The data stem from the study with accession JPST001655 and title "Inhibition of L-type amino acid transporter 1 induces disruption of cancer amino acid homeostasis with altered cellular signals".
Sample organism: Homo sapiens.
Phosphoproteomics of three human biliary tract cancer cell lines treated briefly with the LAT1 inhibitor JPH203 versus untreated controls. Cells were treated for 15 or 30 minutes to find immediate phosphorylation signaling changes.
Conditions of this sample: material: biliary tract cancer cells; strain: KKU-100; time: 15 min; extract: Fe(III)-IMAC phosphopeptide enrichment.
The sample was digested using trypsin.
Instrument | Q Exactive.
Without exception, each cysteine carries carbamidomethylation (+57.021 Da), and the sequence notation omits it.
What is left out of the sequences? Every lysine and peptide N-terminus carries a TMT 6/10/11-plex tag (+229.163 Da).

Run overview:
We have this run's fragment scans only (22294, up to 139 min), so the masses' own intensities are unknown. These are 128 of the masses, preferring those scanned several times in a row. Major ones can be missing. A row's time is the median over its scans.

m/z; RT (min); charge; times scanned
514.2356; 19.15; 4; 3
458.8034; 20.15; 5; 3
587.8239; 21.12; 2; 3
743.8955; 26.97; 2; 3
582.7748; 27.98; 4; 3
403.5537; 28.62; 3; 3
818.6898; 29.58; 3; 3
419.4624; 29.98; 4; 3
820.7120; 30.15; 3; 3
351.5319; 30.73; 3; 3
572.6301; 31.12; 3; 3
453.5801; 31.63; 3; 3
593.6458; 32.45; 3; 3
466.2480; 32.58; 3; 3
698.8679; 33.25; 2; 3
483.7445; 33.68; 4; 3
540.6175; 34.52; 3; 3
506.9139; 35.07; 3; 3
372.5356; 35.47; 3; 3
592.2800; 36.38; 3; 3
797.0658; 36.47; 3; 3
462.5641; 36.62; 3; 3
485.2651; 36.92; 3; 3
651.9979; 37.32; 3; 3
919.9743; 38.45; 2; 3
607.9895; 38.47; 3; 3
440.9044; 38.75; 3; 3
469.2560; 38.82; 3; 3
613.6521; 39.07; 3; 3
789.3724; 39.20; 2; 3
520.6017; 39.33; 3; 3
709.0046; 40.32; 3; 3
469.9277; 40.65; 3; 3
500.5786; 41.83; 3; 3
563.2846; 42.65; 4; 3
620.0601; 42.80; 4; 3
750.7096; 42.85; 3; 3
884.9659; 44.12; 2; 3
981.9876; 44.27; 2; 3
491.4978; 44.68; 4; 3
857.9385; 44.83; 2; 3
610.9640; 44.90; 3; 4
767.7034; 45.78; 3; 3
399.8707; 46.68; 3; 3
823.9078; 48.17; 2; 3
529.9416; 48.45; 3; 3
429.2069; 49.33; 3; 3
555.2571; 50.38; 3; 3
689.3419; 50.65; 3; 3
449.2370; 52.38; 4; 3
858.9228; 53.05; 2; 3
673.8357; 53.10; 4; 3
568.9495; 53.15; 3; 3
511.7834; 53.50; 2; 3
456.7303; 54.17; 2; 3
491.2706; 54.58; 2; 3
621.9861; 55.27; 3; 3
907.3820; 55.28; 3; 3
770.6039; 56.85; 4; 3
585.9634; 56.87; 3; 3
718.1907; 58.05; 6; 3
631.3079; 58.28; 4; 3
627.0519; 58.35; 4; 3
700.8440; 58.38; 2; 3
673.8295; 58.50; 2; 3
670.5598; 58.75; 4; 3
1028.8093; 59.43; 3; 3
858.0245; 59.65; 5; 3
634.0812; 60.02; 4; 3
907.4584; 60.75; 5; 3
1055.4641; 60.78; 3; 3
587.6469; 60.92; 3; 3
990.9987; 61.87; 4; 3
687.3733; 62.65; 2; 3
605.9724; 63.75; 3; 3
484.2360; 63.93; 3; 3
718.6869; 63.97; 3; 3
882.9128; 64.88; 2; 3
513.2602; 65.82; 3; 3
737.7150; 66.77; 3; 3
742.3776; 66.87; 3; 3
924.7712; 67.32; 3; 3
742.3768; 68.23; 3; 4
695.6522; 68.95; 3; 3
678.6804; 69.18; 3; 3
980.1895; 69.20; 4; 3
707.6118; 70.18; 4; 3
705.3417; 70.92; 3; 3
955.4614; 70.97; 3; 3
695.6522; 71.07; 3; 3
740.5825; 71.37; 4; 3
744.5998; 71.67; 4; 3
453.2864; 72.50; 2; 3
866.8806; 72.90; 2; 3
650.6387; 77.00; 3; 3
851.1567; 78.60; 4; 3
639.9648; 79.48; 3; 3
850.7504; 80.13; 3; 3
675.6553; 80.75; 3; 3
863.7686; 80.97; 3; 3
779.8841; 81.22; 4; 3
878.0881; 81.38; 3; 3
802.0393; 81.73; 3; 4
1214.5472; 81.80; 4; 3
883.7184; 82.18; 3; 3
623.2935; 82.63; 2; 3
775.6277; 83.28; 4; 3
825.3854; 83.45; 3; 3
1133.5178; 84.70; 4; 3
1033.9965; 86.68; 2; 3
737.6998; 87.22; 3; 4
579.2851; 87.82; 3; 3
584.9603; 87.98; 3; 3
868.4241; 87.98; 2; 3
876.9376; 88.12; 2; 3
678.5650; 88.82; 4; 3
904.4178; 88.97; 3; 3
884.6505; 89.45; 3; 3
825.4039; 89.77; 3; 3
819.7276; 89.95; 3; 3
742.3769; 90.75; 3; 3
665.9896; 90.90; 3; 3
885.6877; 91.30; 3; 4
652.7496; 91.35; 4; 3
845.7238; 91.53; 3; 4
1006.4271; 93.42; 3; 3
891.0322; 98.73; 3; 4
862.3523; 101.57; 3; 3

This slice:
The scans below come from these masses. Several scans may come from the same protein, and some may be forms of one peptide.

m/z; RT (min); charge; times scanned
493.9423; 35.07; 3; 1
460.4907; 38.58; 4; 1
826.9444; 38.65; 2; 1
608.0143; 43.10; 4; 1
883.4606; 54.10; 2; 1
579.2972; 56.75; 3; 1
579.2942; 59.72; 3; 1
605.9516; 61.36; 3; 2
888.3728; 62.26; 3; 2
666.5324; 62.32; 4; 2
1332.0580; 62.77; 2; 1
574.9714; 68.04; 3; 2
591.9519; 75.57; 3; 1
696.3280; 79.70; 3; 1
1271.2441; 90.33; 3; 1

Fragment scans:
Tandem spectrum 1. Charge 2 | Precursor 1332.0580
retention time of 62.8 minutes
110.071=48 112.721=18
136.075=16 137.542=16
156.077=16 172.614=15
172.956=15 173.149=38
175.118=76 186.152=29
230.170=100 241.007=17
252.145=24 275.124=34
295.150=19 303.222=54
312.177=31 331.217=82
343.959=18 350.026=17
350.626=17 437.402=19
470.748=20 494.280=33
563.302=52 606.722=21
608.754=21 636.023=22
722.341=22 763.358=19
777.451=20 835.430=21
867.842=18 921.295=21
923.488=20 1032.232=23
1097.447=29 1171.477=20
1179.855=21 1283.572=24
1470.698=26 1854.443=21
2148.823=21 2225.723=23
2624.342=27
Identified fragments:
175.118  y1+
312.177  y2+
722.341  y5+
835.430  y6+
331.217  b1+
494.280  b2+
295.150  y2-NH3+
563.302  b3-H3PO4+
303.222  a1+
110.071  imm(H)
136.075  imm(Y)
230.170  cleaved tag
Call: TYS(+79.97)ECEDGTYSPEISWHHR
Estimated probability: 0.60
Runners-up: TYSECEDGTYS(+79.97)PEISWHHR (prob. 0.15); TYSECEDGTY(+79.97)SPEISWHHR (prob. 0.05); TYSECEDGT(+79.97)YSPEISWHHR (prob. 0.05)
Source protein: Phosphatidylserine synthase 1 (PTDSS1, P48651)

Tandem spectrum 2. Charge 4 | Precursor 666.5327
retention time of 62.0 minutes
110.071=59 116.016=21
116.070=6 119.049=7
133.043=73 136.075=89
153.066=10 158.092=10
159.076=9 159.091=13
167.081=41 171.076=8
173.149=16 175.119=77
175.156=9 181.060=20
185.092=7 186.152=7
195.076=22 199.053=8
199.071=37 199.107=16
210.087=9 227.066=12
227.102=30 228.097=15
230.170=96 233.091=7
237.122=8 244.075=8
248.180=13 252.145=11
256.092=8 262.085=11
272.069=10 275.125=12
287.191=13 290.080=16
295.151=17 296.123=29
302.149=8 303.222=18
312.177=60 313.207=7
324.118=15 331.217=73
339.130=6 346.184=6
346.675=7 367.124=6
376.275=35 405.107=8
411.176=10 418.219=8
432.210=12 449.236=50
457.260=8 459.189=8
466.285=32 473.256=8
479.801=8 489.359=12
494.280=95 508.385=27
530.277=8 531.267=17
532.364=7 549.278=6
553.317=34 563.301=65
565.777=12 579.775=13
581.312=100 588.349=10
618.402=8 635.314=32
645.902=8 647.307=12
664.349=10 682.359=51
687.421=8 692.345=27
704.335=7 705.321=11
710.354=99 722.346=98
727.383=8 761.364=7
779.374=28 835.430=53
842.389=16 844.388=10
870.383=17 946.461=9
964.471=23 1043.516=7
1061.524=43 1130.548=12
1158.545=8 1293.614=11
Identified fragments:
175.119  y1+
312.177  y2+
449.236  y3+
635.314  y4+
722.346  y5+
835.430  y6+
418.219  y6++
964.471  y7+
1061.524  y8+
531.267  y8++
331.217  b1+
494.280  b2+
581.312  b3+
710.354  b4+
870.383  b5+
158.092  y1-NH3+
295.151  y2-NH3+
432.210  y3-NH3+
704.335  y5-H2O+
705.321  y5-NH3+
946.461  y7-H2O+
1043.516  y8-H2O+
1130.548  y9-H3PO4+
565.777  y9-H3PO4++
1293.614  y10-H3PO4+
647.307  y10-H3PO4++
563.301  b3-H2O+
692.345  b4-H2O+
303.222  a1+
466.285  a2+
553.317  a3+
682.359  a4+
842.389  a5+
159.076  int GT
199.107  int PE-CO
227.102  int PE
262.085  int EC-CO
272.069  int EC-H2O
275.125  int HH
290.080  int EC
405.107  int CED
411.176  int SWH
110.071  imm(H)
133.043  imm(C(cam))
136.075  imm(Y)
159.091  imm(W)
230.170  cleaved tag
Call: TYSECEDGTYS(+79.97)PEISWHHR
Estimated probability: 0.99
Source protein: Phosphatidylserine synthase 1 (PTDSS1, P48651)

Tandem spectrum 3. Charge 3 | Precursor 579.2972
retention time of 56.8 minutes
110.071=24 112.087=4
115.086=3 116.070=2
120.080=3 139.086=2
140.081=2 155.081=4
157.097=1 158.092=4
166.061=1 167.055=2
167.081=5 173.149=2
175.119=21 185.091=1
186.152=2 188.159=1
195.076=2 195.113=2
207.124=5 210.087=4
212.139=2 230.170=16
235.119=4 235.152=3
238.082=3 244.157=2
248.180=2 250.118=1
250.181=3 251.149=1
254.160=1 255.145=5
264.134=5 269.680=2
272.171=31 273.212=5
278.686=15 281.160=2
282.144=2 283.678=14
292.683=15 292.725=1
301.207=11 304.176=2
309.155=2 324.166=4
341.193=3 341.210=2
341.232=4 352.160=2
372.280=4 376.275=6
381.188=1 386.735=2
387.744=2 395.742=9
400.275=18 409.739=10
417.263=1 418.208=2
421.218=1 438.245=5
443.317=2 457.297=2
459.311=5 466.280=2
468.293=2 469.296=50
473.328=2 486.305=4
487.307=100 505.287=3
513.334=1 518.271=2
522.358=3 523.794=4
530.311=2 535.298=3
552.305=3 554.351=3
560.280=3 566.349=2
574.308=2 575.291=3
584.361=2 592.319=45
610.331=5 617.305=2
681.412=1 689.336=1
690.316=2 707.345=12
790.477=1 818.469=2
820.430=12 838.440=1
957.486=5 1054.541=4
Identified fragments:
175.119  y1+
272.171  y2+
301.207  b1+
400.275  b2+
487.307  b3+
584.361  b4+
681.412  b5+
818.469  b6+
409.739  b6++
466.280  b7++
523.794  b8++
552.305  b9++
158.092  y1-NH3+
254.160  y2-H2O+
255.145  y2-NH3+
341.193  y3-H3PO4+
438.245  y4-H3PO4+
535.298  y5-H3PO4+
592.319  y6-H3PO4+
707.345  y7-H3PO4+
820.430  y8-H3PO4+
957.486  y9-H3PO4+
1054.541  y10-H3PO4+
469.296  b3-H2O+
566.349  b4-H2O+
273.212  a1+
372.280  a2+
459.311  a3+
790.477  a6+
155.081  int GP
157.097  int SP-CO
167.081  int SP-H2O
185.091  int SP
195.113  int PP
207.124  int PH-CO
235.119  int PH
251.149  int HL
264.134  int SPP-H2O
282.144  int SPP
560.280  int PPHLD
617.305  int PPHLDG
110.071  imm(H)
112.087  imm(R-NH3)
230.170  cleaved tag
Call: AVSPPHLDGPPS(+79.97)PR
Estimated probability: 0.99
Source protein: Protein PML (PML, P29590)

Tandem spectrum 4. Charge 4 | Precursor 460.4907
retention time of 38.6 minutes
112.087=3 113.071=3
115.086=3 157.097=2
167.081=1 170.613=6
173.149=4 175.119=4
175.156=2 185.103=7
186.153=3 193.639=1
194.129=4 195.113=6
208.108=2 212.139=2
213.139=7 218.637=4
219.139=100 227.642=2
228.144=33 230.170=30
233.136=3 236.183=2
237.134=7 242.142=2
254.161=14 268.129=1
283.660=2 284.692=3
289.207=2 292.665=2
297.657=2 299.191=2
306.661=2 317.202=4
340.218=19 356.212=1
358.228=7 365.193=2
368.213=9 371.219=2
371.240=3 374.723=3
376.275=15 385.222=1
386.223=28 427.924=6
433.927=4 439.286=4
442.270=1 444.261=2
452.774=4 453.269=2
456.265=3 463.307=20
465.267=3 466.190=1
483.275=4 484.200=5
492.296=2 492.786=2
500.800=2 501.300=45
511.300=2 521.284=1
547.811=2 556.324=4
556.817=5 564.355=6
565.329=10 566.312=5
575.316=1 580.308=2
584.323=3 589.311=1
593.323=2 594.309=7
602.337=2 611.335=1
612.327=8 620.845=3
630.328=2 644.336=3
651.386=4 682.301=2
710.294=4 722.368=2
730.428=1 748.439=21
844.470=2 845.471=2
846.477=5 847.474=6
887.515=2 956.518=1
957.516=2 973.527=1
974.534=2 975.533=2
Identified fragments:
376.275  y1+
463.307  y2+
564.355  y3+
651.386  y4+
748.439  y5+
374.723  y5++
452.774  y6++
501.300  y7++
565.329  y8++
317.202  b1+
484.200  b2+
710.294  b4+
730.428  y5-H2O+
887.515  y6-NH3+
444.261  y6-NH3++
492.296  y7-H2O++
492.786  y7-NH3++
556.324  y8-H2O++
556.817  y8-NH3++
620.845  y9-H2O++
386.223  b2-H3PO4+
466.190  b2-H2O+
483.275  b3-H3PO4+
589.311  b9-H3PO4++
289.207  a1+
682.301  a4+
112.087  imm(R-NH3)
230.170  cleaved tag
Call: SS(+79.97)PEQPRPSTSK
Estimated probability: 0.95
Source protein: Protein PML (PML, P29590)

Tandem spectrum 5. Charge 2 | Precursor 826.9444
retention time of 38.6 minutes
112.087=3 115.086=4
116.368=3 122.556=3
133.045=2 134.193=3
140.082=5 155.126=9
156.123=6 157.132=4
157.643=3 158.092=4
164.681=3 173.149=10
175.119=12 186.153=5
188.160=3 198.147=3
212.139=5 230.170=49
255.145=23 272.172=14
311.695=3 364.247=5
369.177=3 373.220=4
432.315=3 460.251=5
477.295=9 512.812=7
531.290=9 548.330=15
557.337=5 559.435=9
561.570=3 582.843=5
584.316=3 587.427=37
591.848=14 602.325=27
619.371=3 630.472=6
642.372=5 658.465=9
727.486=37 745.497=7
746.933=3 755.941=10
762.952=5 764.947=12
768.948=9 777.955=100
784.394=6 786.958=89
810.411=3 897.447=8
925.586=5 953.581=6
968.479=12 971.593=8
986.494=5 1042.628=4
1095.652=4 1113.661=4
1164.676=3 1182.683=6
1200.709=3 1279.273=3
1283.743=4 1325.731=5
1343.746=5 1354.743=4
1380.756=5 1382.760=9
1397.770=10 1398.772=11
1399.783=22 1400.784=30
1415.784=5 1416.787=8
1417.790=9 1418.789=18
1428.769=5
Identified fragments:
175.119  y1+
272.172  y2+
373.220  y3+
460.251  y4+
531.290  y5+
602.325  y6+
587.427  b1+
658.465  b2+
158.092  y1-NH3+
255.145  y2-NH3+
584.316  y6-H2O+
810.411  y8-H2O+
897.447  y9-H3PO4+
968.479  y10-H3PO4+
727.486  b3-H3PO4+
953.581  b5-H3PO4+
477.295  b5-H3PO4++
512.812  b6-H3PO4++
1095.652  b7-H3PO4+
548.330  b7-H3PO4++
1182.683  b8-H3PO4+
591.848  b8-H3PO4++
1283.743  b9-H3PO4+
642.372  b9-H3PO4++
559.435  a1+
630.472  a2+
777.955  precursor-H3PO4++
369.177  int PEAA
112.087  imm(R-NH3)
230.170  cleaved tag
Call: KAS(+79.97)PEAASTPR
Estimated probability: 0.98
Source protein: Protein PML (PML, P29590)

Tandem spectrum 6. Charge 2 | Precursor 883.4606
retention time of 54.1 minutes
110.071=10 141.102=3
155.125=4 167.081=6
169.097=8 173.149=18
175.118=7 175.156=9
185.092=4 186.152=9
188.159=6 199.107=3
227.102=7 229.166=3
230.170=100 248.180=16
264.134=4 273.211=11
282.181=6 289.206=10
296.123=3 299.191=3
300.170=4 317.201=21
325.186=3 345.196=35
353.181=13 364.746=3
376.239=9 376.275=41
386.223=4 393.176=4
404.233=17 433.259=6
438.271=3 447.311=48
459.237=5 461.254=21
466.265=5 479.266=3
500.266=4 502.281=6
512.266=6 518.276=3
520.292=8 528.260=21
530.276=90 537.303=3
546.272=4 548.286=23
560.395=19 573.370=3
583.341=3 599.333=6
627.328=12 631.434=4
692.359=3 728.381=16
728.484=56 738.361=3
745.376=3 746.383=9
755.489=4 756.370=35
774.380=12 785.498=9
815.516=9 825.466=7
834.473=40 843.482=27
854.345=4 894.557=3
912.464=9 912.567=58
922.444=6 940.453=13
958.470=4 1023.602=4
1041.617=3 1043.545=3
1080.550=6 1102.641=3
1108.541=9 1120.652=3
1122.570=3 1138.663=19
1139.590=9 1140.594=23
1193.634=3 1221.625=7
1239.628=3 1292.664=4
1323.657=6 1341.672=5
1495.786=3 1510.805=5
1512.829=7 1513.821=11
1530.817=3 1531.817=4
Identified fragments:
376.275  y1+
447.311  y2+
560.395  y3+
631.434  y4+
728.484  y5+
815.516  y6+
912.567  y7+
1041.617  y8+
1138.663  y9+
317.201  b1+
404.233  b2+
461.254  b3+
854.345  b6+
894.557  y7-H2O+
1023.602  y8-H2O+
1120.652  y9-H2O+
386.223  b2-H2O+
530.276  b4-H3PO4+
627.328  b5-H3PO4+
756.370  b6-H3PO4+
940.453  b8-H3PO4+
1108.541  b10-H3PO4+
1221.625  b11-H3PO4+
1292.664  b12-H3PO4+
289.206  a1+
376.239  a2+
433.259  a3+
834.473  precursor-H3PO4++
141.102  int PA-CO
167.081  int PS-H2O
169.097  int PA
185.092  int PS
199.107  int PE-CO
227.102  int PE
282.181  int PAI
353.181  int PSPA
466.265  int PSPAI
537.303  int PSPAIA
230.170  cleaved tag
Call: SSGS(+79.97)PEPSPAIAK
Estimated probability: 0.99
Source protein: DDB1- and CUL4-associated factor 15 (DCAF15, Q66K64)

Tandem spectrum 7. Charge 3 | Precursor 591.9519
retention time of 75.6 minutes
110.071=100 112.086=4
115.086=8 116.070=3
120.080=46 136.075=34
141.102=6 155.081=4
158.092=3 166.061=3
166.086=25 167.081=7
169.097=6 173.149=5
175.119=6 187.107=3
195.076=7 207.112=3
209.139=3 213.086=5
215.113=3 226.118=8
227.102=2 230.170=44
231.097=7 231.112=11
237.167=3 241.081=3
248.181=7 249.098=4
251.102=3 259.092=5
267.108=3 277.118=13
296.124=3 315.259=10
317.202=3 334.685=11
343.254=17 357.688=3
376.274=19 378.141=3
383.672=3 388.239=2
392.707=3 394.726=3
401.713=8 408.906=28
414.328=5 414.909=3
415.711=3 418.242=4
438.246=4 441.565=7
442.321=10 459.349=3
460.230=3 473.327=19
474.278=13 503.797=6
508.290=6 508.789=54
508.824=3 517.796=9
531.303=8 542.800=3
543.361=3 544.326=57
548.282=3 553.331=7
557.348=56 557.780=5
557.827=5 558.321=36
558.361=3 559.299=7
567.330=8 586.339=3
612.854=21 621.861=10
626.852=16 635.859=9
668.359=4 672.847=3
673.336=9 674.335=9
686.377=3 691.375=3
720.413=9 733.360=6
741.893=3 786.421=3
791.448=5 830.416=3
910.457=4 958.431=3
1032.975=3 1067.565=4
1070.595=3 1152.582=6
Identified fragments:
166.086  y1+
343.254  b1+
442.321  b2+
557.348  b3+
720.413  b4+
791.448  b5+
474.278  b6++
557.780  b7++
277.118  y2-H2O+
508.789  b7-H3PO4++
558.321  b8-H3PO4++
626.852  b9-H3PO4++
691.375  b10-H3PO4++
315.259  a1+
414.328  a2+
231.097  int EE-CO
241.081  int EE-H2O
249.098  int HE-H2O
259.092  int EE
267.108  int HE
110.071  imm(H)
112.086  imm(R-NH3)
120.080  imm(F)
136.075  imm(Y)
230.170  cleaved tag
Call: LVDYARS(+79.97)VHEEF
Estimated probability: 0.99
Source protein: 45 kDa calcium-binding protein (SDF4, Q9BRK5)

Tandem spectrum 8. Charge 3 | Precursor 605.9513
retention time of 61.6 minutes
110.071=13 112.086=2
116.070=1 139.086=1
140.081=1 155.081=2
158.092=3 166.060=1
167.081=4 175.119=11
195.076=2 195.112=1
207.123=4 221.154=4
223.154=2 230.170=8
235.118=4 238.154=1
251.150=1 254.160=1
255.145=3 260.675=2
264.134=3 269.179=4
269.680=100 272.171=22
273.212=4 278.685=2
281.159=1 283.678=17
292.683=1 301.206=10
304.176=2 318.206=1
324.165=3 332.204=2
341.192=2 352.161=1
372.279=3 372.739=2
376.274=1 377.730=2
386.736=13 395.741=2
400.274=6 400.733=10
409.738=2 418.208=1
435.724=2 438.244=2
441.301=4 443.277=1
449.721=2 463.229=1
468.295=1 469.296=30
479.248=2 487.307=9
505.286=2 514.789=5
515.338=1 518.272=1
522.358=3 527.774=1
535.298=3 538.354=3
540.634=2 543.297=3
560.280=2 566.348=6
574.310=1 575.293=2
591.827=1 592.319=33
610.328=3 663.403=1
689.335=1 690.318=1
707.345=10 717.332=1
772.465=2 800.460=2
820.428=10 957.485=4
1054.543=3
Compared with scan 3, this peptide measures about 79.96 Da heavier. Shared peaks include that scan's b1+, b2+, y1+ and y2+. Moved by the same mass, divided by the ion's charge: that scan's b6++ to 449.721.
Identified fragments:
175.119  y1+
272.171  y2+
301.206  b1+
400.274  b2+
449.721  b6++
689.335  b11++
158.092  y1-NH3+
254.160  y2-H2O+
255.145  y2-NH3+
341.192  y3-H3PO4+
438.244  y4-H3PO4+
535.298  y5-H3PO4+
592.319  y6-H3PO4+
707.345  y7-H3PO4+
820.428  y8-H3PO4+
957.485  y9-H3PO4+
479.248  y9-H3PO4++
1054.543  y10-H3PO4+
527.774  y10-H3PO4++
469.296  b3-H3PO4+
566.348  b4-H3PO4+
663.403  b5-H3PO4+
800.460  b6-H3PO4+
400.733  b6-H3PO4++
514.789  b8-H3PO4++
543.297  b9-H3PO4++
591.827  b10-H3PO4++
273.212  a1+
372.279  a2+
155.081  int GP
195.112  int PP
207.123  int PH-CO
223.154  int HL-CO
235.118  int PH
251.150  int HL
463.229  int PHLD
560.280  int PPHLD
110.071  imm(H)
112.086  imm(R-NH3)
230.170  cleaved tag
Call: AVS(+79.97)PPHLDGPPS(+79.97)PR
Estimated probability: 0.99
Source protein: Protein PML (PML, P29590)

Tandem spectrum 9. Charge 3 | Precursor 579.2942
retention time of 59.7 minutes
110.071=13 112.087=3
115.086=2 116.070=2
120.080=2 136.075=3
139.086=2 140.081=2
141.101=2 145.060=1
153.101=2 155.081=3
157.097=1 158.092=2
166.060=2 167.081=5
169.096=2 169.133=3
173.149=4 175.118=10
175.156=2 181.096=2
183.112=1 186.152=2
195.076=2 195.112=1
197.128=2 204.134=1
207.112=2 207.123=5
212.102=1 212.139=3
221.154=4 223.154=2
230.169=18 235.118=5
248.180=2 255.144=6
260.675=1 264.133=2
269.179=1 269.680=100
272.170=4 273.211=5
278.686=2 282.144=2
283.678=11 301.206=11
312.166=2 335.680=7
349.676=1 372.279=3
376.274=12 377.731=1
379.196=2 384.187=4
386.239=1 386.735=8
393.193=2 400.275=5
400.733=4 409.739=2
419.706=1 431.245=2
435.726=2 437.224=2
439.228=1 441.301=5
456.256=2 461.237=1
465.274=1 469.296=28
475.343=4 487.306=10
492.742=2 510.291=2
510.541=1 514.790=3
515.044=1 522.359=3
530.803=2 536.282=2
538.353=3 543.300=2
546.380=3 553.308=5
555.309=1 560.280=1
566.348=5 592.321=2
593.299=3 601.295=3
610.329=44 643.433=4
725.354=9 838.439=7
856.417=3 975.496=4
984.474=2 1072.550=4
The same precursor as scan 3, but 3 min later. A modification may sit on another residue here, which would move the fragments between the two sites. The peaks in common include that scan's b1+, b2+, y1+ and y2+.
Identified fragments:
175.118  y1+
272.170  y2+
456.256  y4+
553.308  y5+
610.329  y6+
725.354  y7+
838.439  y8+
975.496  y9+
1072.550  y10+
301.206  b1+
400.275  b2+
158.092  y1-NH3+
255.144  y2-NH3+
439.228  y4-NH3+
536.282  y5-NH3+
592.321  y6-H2O+
593.299  y6-NH3+
469.296  b3-H3PO4+
566.348  b4-H3PO4+
400.733  b6-H3PO4++
514.790  b8-H3PO4++
543.300  b9-H3PO4++
273.211  a1+
372.279  a2+
264.133  int PPS-H2O
282.144  int PPS
379.196  int PPSP
560.280  int PPHLD
110.071  imm(H)
112.087  imm(R-NH3)
230.169  cleaved tag
Call: AVS(+79.97)PPHLDGPPSPR
Estimated probability: 0.99
Source protein: Protein PML (PML, P29590)

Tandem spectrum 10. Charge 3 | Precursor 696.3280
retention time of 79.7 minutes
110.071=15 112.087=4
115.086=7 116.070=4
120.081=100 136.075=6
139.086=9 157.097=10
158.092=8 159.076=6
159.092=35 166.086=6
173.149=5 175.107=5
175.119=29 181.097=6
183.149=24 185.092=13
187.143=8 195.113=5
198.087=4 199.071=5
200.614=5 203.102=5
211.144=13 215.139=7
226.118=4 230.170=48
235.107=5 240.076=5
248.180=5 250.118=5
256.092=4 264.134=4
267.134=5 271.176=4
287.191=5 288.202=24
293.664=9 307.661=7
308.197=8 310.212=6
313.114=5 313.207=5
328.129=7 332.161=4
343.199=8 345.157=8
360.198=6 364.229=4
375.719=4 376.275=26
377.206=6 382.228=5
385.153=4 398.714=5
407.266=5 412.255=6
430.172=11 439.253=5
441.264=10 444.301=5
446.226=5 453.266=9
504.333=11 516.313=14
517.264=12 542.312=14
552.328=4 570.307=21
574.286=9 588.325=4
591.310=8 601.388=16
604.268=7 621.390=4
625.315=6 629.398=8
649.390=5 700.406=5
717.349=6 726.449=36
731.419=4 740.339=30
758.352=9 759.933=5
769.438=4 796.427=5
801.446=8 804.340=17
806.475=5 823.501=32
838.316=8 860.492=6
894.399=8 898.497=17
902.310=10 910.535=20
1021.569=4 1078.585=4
Identified fragments:
175.119  y1+
288.202  y2+
516.313  y4+
629.398  y5+
726.449  y6+
823.501  y7+
412.255  y7++
910.535  y8+
377.206  b1+
902.310  b5+
158.092  y1-NH3+
271.176  y2-NH3+
200.614  y3-NH3++
806.475  y7-NH3+
1021.569  y9-NH3+
446.226  b2-H3PO4+
574.286  b3-H3PO4+
804.340  b5-H3PO4+
838.316  b5-CH4SO+
308.197  int PPI
310.212  int PIV
407.266  int PPIV
439.253  int PIVE
649.390  int PPIVEL
112.087  imm(R-NH3)
120.081  imm(F)
230.170  cleaved tag
Call: M(+15.99)S(+79.97)QDDFQSPPIVELR
Estimated probability: 0.99
Source protein: Engulfment and cell motility protein 2 (ELMO2, Q96JJ3)

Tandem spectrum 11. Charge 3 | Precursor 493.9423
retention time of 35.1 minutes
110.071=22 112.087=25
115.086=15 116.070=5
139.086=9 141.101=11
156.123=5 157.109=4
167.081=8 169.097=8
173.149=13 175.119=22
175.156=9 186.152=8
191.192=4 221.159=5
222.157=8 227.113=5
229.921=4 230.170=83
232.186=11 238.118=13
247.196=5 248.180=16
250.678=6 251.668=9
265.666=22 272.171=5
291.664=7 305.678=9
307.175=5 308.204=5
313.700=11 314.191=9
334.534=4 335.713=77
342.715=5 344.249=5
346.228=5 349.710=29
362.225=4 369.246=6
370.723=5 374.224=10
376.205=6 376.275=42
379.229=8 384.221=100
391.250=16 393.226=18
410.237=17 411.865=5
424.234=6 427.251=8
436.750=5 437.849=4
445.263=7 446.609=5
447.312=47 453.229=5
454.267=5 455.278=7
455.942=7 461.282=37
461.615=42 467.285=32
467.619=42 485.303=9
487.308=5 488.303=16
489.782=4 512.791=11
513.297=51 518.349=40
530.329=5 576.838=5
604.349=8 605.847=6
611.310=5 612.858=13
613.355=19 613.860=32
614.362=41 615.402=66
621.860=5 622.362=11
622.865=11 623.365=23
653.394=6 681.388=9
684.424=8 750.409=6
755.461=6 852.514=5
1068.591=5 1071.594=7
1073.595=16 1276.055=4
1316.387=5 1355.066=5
Identified fragments:
376.275  y1+
447.312  y2+
518.349  y3+
615.402  y4+
308.204  y4++
374.224  b2+
530.329  b3+
265.666  b3++
314.191  b4++
349.710  b5++
684.424  y5-H3PO4+
342.715  y5-H3PO4++
755.461  y6-H3PO4+
852.514  y7-H3PO4+
513.297  b3-NH3+
305.678  b4-NH3++
681.388  b5-NH3+
384.221  b6-H3PO4++
346.228  a2+
461.282  precursor-H3PO4+++
112.087  imm(R-NH3)
230.170  cleaved tag
461.615  precursor-H3PO4+++ isotope
Call: GSRPAS(+79.97)PAAK
Estimated probability: 0.99
Source protein: KAT8 regulatory NSL complex subunit 3 (KANSL3, Q9P2N6)

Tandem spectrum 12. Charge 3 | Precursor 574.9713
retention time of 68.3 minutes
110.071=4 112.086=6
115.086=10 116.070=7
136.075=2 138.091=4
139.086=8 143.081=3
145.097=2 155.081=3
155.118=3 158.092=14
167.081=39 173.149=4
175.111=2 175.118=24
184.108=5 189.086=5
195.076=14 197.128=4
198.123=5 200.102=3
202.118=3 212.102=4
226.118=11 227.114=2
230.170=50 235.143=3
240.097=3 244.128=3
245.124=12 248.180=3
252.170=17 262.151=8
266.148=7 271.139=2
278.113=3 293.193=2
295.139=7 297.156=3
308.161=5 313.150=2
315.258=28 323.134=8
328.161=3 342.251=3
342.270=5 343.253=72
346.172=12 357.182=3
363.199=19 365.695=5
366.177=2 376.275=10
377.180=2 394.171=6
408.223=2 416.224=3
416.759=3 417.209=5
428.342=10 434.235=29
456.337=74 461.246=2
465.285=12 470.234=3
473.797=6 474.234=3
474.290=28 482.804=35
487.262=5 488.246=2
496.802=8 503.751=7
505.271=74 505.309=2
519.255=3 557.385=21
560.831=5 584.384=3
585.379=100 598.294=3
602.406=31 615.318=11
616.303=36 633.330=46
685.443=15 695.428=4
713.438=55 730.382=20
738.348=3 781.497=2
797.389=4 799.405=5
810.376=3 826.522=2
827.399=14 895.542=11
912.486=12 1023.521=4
Identified fragments:
175.118  y1+
262.151  y2+
363.199  y3+
434.235  y4+
505.271  y5+
633.330  y6+
730.382  y7+
365.695  y7++
343.253  b1+
456.337  b2+
585.379  b3+
713.438  b4+
826.522  b5+
158.092  y1-NH3+
245.124  y2-NH3+
346.172  y3-NH3+
416.224  y4-H2O+
417.209  y4-NH3+
487.262  y5-H2O+
488.246  y5-NH3+
615.318  y6-H2O+
616.303  y6-NH3+
308.161  y6-H2O++
357.182  y7-NH3++
799.405  y8-H3PO4+
912.486  y9-H3PO4+
695.428  b4-H2O+
895.542  b6-H3PO4+
315.258  a1+
428.342  a2+
557.385  a3+
685.443  a4+
115.086  int AA-CO
143.081  int AA
189.086  int TS
198.123  int PQ-CO
200.102  int QA
226.118  int PQ
244.128  int AAT
271.139  int QAA
297.156  int PQA
112.086  imm(R-NH3)
230.170  cleaved tag
Call: IIEQLS(+79.97)PQAATSR
Estimated probability: 0.99
Source protein: DNA excision repair protein ERCC-6 (ERCC6, Q03468)

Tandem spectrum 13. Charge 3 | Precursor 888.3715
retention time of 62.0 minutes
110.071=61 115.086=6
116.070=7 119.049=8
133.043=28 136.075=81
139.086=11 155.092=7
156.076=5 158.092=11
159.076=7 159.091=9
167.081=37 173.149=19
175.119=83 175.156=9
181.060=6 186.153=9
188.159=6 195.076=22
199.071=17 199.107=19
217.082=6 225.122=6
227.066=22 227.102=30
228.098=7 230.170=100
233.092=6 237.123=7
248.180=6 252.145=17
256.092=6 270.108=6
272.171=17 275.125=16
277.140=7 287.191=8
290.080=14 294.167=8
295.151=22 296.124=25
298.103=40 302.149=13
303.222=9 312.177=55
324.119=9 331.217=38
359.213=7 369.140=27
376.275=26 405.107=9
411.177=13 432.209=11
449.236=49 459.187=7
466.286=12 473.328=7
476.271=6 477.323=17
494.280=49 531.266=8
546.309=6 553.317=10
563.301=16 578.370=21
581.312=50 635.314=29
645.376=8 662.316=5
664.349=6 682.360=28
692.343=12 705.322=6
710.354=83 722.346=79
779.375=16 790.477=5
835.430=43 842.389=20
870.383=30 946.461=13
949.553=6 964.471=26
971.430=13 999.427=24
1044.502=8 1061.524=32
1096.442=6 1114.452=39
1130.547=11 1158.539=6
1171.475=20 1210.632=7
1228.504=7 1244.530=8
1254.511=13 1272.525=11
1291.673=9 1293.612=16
The same neutral mass as scan 2, at another charge and at about the same time. The peaks in common include scan 2's y2+, y3+, y4+, y5+, y6+, y7+, y8+ and y8++.
Identified fragments:
175.119  y1+
312.177  y2+
449.236  y3+
225.122  y3++
635.314  y4+
722.346  y5+
835.430  y6+
964.471  y7+
1061.524  y8+
531.266  y8++
331.217  b1+
494.280  b2+
581.312  b3+
710.354  b4+
870.383  b5+
999.427  b6+
1114.452  b7+
1171.475  b8+
1272.525  b9+
158.092  y1-NH3+
294.167  y2-H2O+
295.151  y2-NH3+
432.209  y3-NH3+
705.322  y5-NH3+
946.461  y7-H2O+
1044.502  y8-NH3+
1130.547  y9-H3PO4+
1293.612  y10-H3PO4+
476.271  b2-H2O+
563.301  b3-H2O+
692.343  b4-H2O+
1096.442  b7-H2O+
1254.511  b9-H2O+
303.222  a1+
466.286  a2+
553.317  a3+
682.360  a4+
842.389  a5+
971.430  a6+
1244.530  a9+
159.076  int GT
199.071  int SE-H2O
199.107  int PE-CO
217.082  int SE
227.102  int PE
275.125  int HH
290.080  int EC
405.107  int CED
411.177  int SWH
110.071  imm(H)
133.043  imm(C(cam))
136.075  imm(Y)
159.091  imm(W)
230.170  cleaved tag
Call: TYSECEDGTYS(+79.97)PEISWHHR
Estimated probability: 0.99
Source protein: Phosphatidylserine synthase 1 (PTDSS1, P48651)

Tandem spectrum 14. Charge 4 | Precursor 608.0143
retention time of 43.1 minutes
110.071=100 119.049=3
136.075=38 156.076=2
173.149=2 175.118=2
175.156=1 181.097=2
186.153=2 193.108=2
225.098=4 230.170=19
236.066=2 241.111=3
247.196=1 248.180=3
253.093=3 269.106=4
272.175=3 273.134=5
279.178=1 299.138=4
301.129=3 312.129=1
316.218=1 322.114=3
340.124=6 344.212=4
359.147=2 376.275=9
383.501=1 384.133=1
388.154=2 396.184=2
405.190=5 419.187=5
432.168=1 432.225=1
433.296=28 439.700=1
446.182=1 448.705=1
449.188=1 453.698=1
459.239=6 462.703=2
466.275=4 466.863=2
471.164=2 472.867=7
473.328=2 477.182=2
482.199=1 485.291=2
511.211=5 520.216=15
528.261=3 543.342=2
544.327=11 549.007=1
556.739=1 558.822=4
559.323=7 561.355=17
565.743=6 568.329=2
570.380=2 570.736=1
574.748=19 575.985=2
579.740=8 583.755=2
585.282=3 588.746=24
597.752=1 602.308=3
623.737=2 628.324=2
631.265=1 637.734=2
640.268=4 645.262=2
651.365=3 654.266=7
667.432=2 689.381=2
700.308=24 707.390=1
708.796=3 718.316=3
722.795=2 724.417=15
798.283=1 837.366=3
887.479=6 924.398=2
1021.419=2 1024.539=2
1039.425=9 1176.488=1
Identified fragments:
376.275  y1+
433.296  y2+
561.355  y3+
724.417  y4+
887.479  y5+
1024.539  y6+
344.212  b1+
459.239  b2+
798.283  b5+
637.734  b9++
543.342  y3-H2O+
544.327  y3-NH3+
707.390  y4-NH3+
528.261  b3-H3PO4+
585.282  b4-H3PO4+
700.308  b5-H3PO4+
837.366  b6-H3PO4+
419.187  b6-H3PO4++
924.398  b7-H3PO4+
462.703  b7-H3PO4++
1039.425  b8-H3PO4+
520.216  b8-H3PO4++
1176.488  b9-H3PO4+
588.746  b9-H3PO4++
654.266  b10-H3PO4++
722.795  b11-H3PO4++
316.218  a1+
225.098  int HS
241.111  int HM-CO
253.093  int DH
269.106  int HM
273.134  int HY-CO
301.129  int HY
322.114  int DHS-H2O
340.124  int DHS
384.133  int DHM
432.168  int MHY
471.164  int SDHM
477.182  int HSDH
110.071  imm(H)
136.075  imm(Y)
230.170  cleaved tag
Call: NDS(+79.97)GDHSDHMHYYQGK
Estimated probability: 0.99
Source protein: RNA-binding protein 6 (RBM6, P78332)

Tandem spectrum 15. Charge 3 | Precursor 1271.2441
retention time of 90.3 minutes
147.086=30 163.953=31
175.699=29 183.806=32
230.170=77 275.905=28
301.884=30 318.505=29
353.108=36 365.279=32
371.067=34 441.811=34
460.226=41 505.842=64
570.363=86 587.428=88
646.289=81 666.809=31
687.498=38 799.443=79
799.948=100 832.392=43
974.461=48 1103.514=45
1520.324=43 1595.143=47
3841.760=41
Identified fragments:
460.226  y6+
646.289  y8+
832.392  y10+
974.461  y12+
1103.514  y13+
587.428  b1+
441.811  b4++
505.842  b5++
570.363  b6++
799.443  b10++
230.170  cleaved tag
799.948  b10++ isotope
Call: KVPVQEIDDDFFPS(+79.97)S(+79.97)GEEAEAASVGEGGGGGR
Estimated probability: 0.90
Source protein: DNA excision repair protein ERCC-6 (ERCC6, Q03468)

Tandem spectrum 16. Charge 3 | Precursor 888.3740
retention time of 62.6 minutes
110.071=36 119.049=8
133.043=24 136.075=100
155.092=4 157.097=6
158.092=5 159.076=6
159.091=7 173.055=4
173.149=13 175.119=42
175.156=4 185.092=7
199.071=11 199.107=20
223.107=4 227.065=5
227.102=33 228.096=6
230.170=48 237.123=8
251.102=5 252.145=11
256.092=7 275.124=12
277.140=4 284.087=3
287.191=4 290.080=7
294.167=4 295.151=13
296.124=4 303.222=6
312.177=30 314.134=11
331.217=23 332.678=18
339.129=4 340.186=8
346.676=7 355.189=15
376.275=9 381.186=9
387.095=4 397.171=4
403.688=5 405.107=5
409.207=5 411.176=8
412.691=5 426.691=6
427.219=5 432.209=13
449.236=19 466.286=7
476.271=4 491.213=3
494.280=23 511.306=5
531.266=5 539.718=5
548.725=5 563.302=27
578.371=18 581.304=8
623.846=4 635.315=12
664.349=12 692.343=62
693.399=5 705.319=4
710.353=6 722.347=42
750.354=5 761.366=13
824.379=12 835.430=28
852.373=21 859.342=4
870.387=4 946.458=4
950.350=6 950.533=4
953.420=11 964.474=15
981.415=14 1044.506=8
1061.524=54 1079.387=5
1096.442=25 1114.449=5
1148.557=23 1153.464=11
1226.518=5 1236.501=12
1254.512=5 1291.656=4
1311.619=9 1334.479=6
The same neutral mass as scan 2, in a different charge state. A modification may sit on another residue here, which would move the fragments between the two sites. The peaks in common include that scan's y2+, y3+, y4+, y5+, y6+, y7+, y8+ and y8++.
Identified fragments:
175.119  y1+
312.177  y2+
449.236  y3+
635.315  y4+
722.347  y5+
835.430  y6+
964.474  y7+
1061.524  y8+
531.266  y8++
1148.557  y9+
1311.619  y10+
331.217  b1+
494.280  b2+
950.350  b5+
1079.387  b6+
158.092  y1-NH3+
294.167  y2-H2O+
295.151  y2-NH3+
432.209  y3-NH3+
705.319  y5-NH3+
946.458  y7-H2O+
1044.506  y8-NH3+
476.271  b2-H2O+
563.302  b3-H3PO4+
692.343  b4-H3PO4+
852.373  b5-H3PO4+
981.415  b6-H3PO4+
1096.442  b7-H3PO4+
1153.464  b8-H3PO4+
1254.512  b9-H3PO4+
1334.479  b9-H2O+
303.222  a1+
466.286  a2+
157.097  int SP-CO
159.076  int GT
173.055  int DG
185.092  int SP
199.107  int PE-CO
223.107  int YS-CO
227.102  int PE
251.102  int YS
275.124  int HH
290.080  int EC
296.124  int SPE-H2O
314.134  int SPE
340.186  int PEI
387.095  int CED-H2O
405.107  int CED
411.176  int SWH
427.219  int SPEI
750.354  int PEISWH
110.071  imm(H)
133.043  imm(C(cam))
136.075  imm(Y)
159.091  imm(W)
230.170  cleaved tag
Call: TYS(+79.97)ECEDGTYSPEISWHHR
Estimated probability: 0.99
Source protein: Phosphatidylserine synthase 1 (PTDSS1, P48651)

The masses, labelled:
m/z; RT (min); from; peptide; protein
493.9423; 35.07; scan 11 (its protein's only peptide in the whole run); GSRPAS(+79.97)PAAK; KANSL3 (rests on one peptide)
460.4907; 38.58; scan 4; SS(+79.97)PEQPRPSTSK; PML
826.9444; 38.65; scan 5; KAS(+79.97)PEAASTPR; PML
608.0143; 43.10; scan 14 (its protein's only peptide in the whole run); NDS(+79.97)GDHSDHMHYYQGK; RBM6 (rests on one peptide)
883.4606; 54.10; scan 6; SSGS(+79.97)PEPSPAIAK; DCAF15
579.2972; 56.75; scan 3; AVSPPHLDGPPS(+79.97)PR; PML
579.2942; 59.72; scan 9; AVS(+79.97)PPHLDGPPSPR; PML
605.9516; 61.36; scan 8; AVS(+79.97)PPHLDGPPS(+79.97)PR; PML
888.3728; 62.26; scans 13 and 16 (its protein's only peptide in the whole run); TYS(+79.97)ECEDGTYSPEISWHHR; PTDSS1 (rests on one peptide)
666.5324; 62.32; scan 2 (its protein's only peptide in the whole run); TYSECEDGTYS(+79.97)PEISWHHR; PTDSS1 (rests on one peptide)
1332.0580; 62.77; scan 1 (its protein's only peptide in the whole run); TYS(+79.97)ECEDGTYSPEISWHHR (site uncertain); PTDSS1 (rests on one peptide)
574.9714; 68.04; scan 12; IIEQLS(+79.97)PQAATSR; ERCC6
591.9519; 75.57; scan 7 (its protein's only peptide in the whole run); LVDYARS(+79.97)VHEEF; SDF4 (rests on one peptide)
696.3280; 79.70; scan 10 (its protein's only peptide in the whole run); M(+15.99)S(+79.97)QDDFQSPPIVELR; ELMO2 (rests on one peptide)
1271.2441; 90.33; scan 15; KVPVQEIDDDFFPS(+79.97)S(+79.97)GEEAEAASVGEGGGGGR; ERCC6

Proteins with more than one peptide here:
- Scans 3, 4, 5, 8 and 9: 3 peptides of Protein PML (PML, P29590). These scans cover residues 401-411 and 504-529 of its 882 residues.
- Scans 12 and 15: 2 peptides of DNA excision repair protein ERCC-6 (ERCC6, Q03468). These scans cover residues 153-165 and 416-447 of its 1493 residues.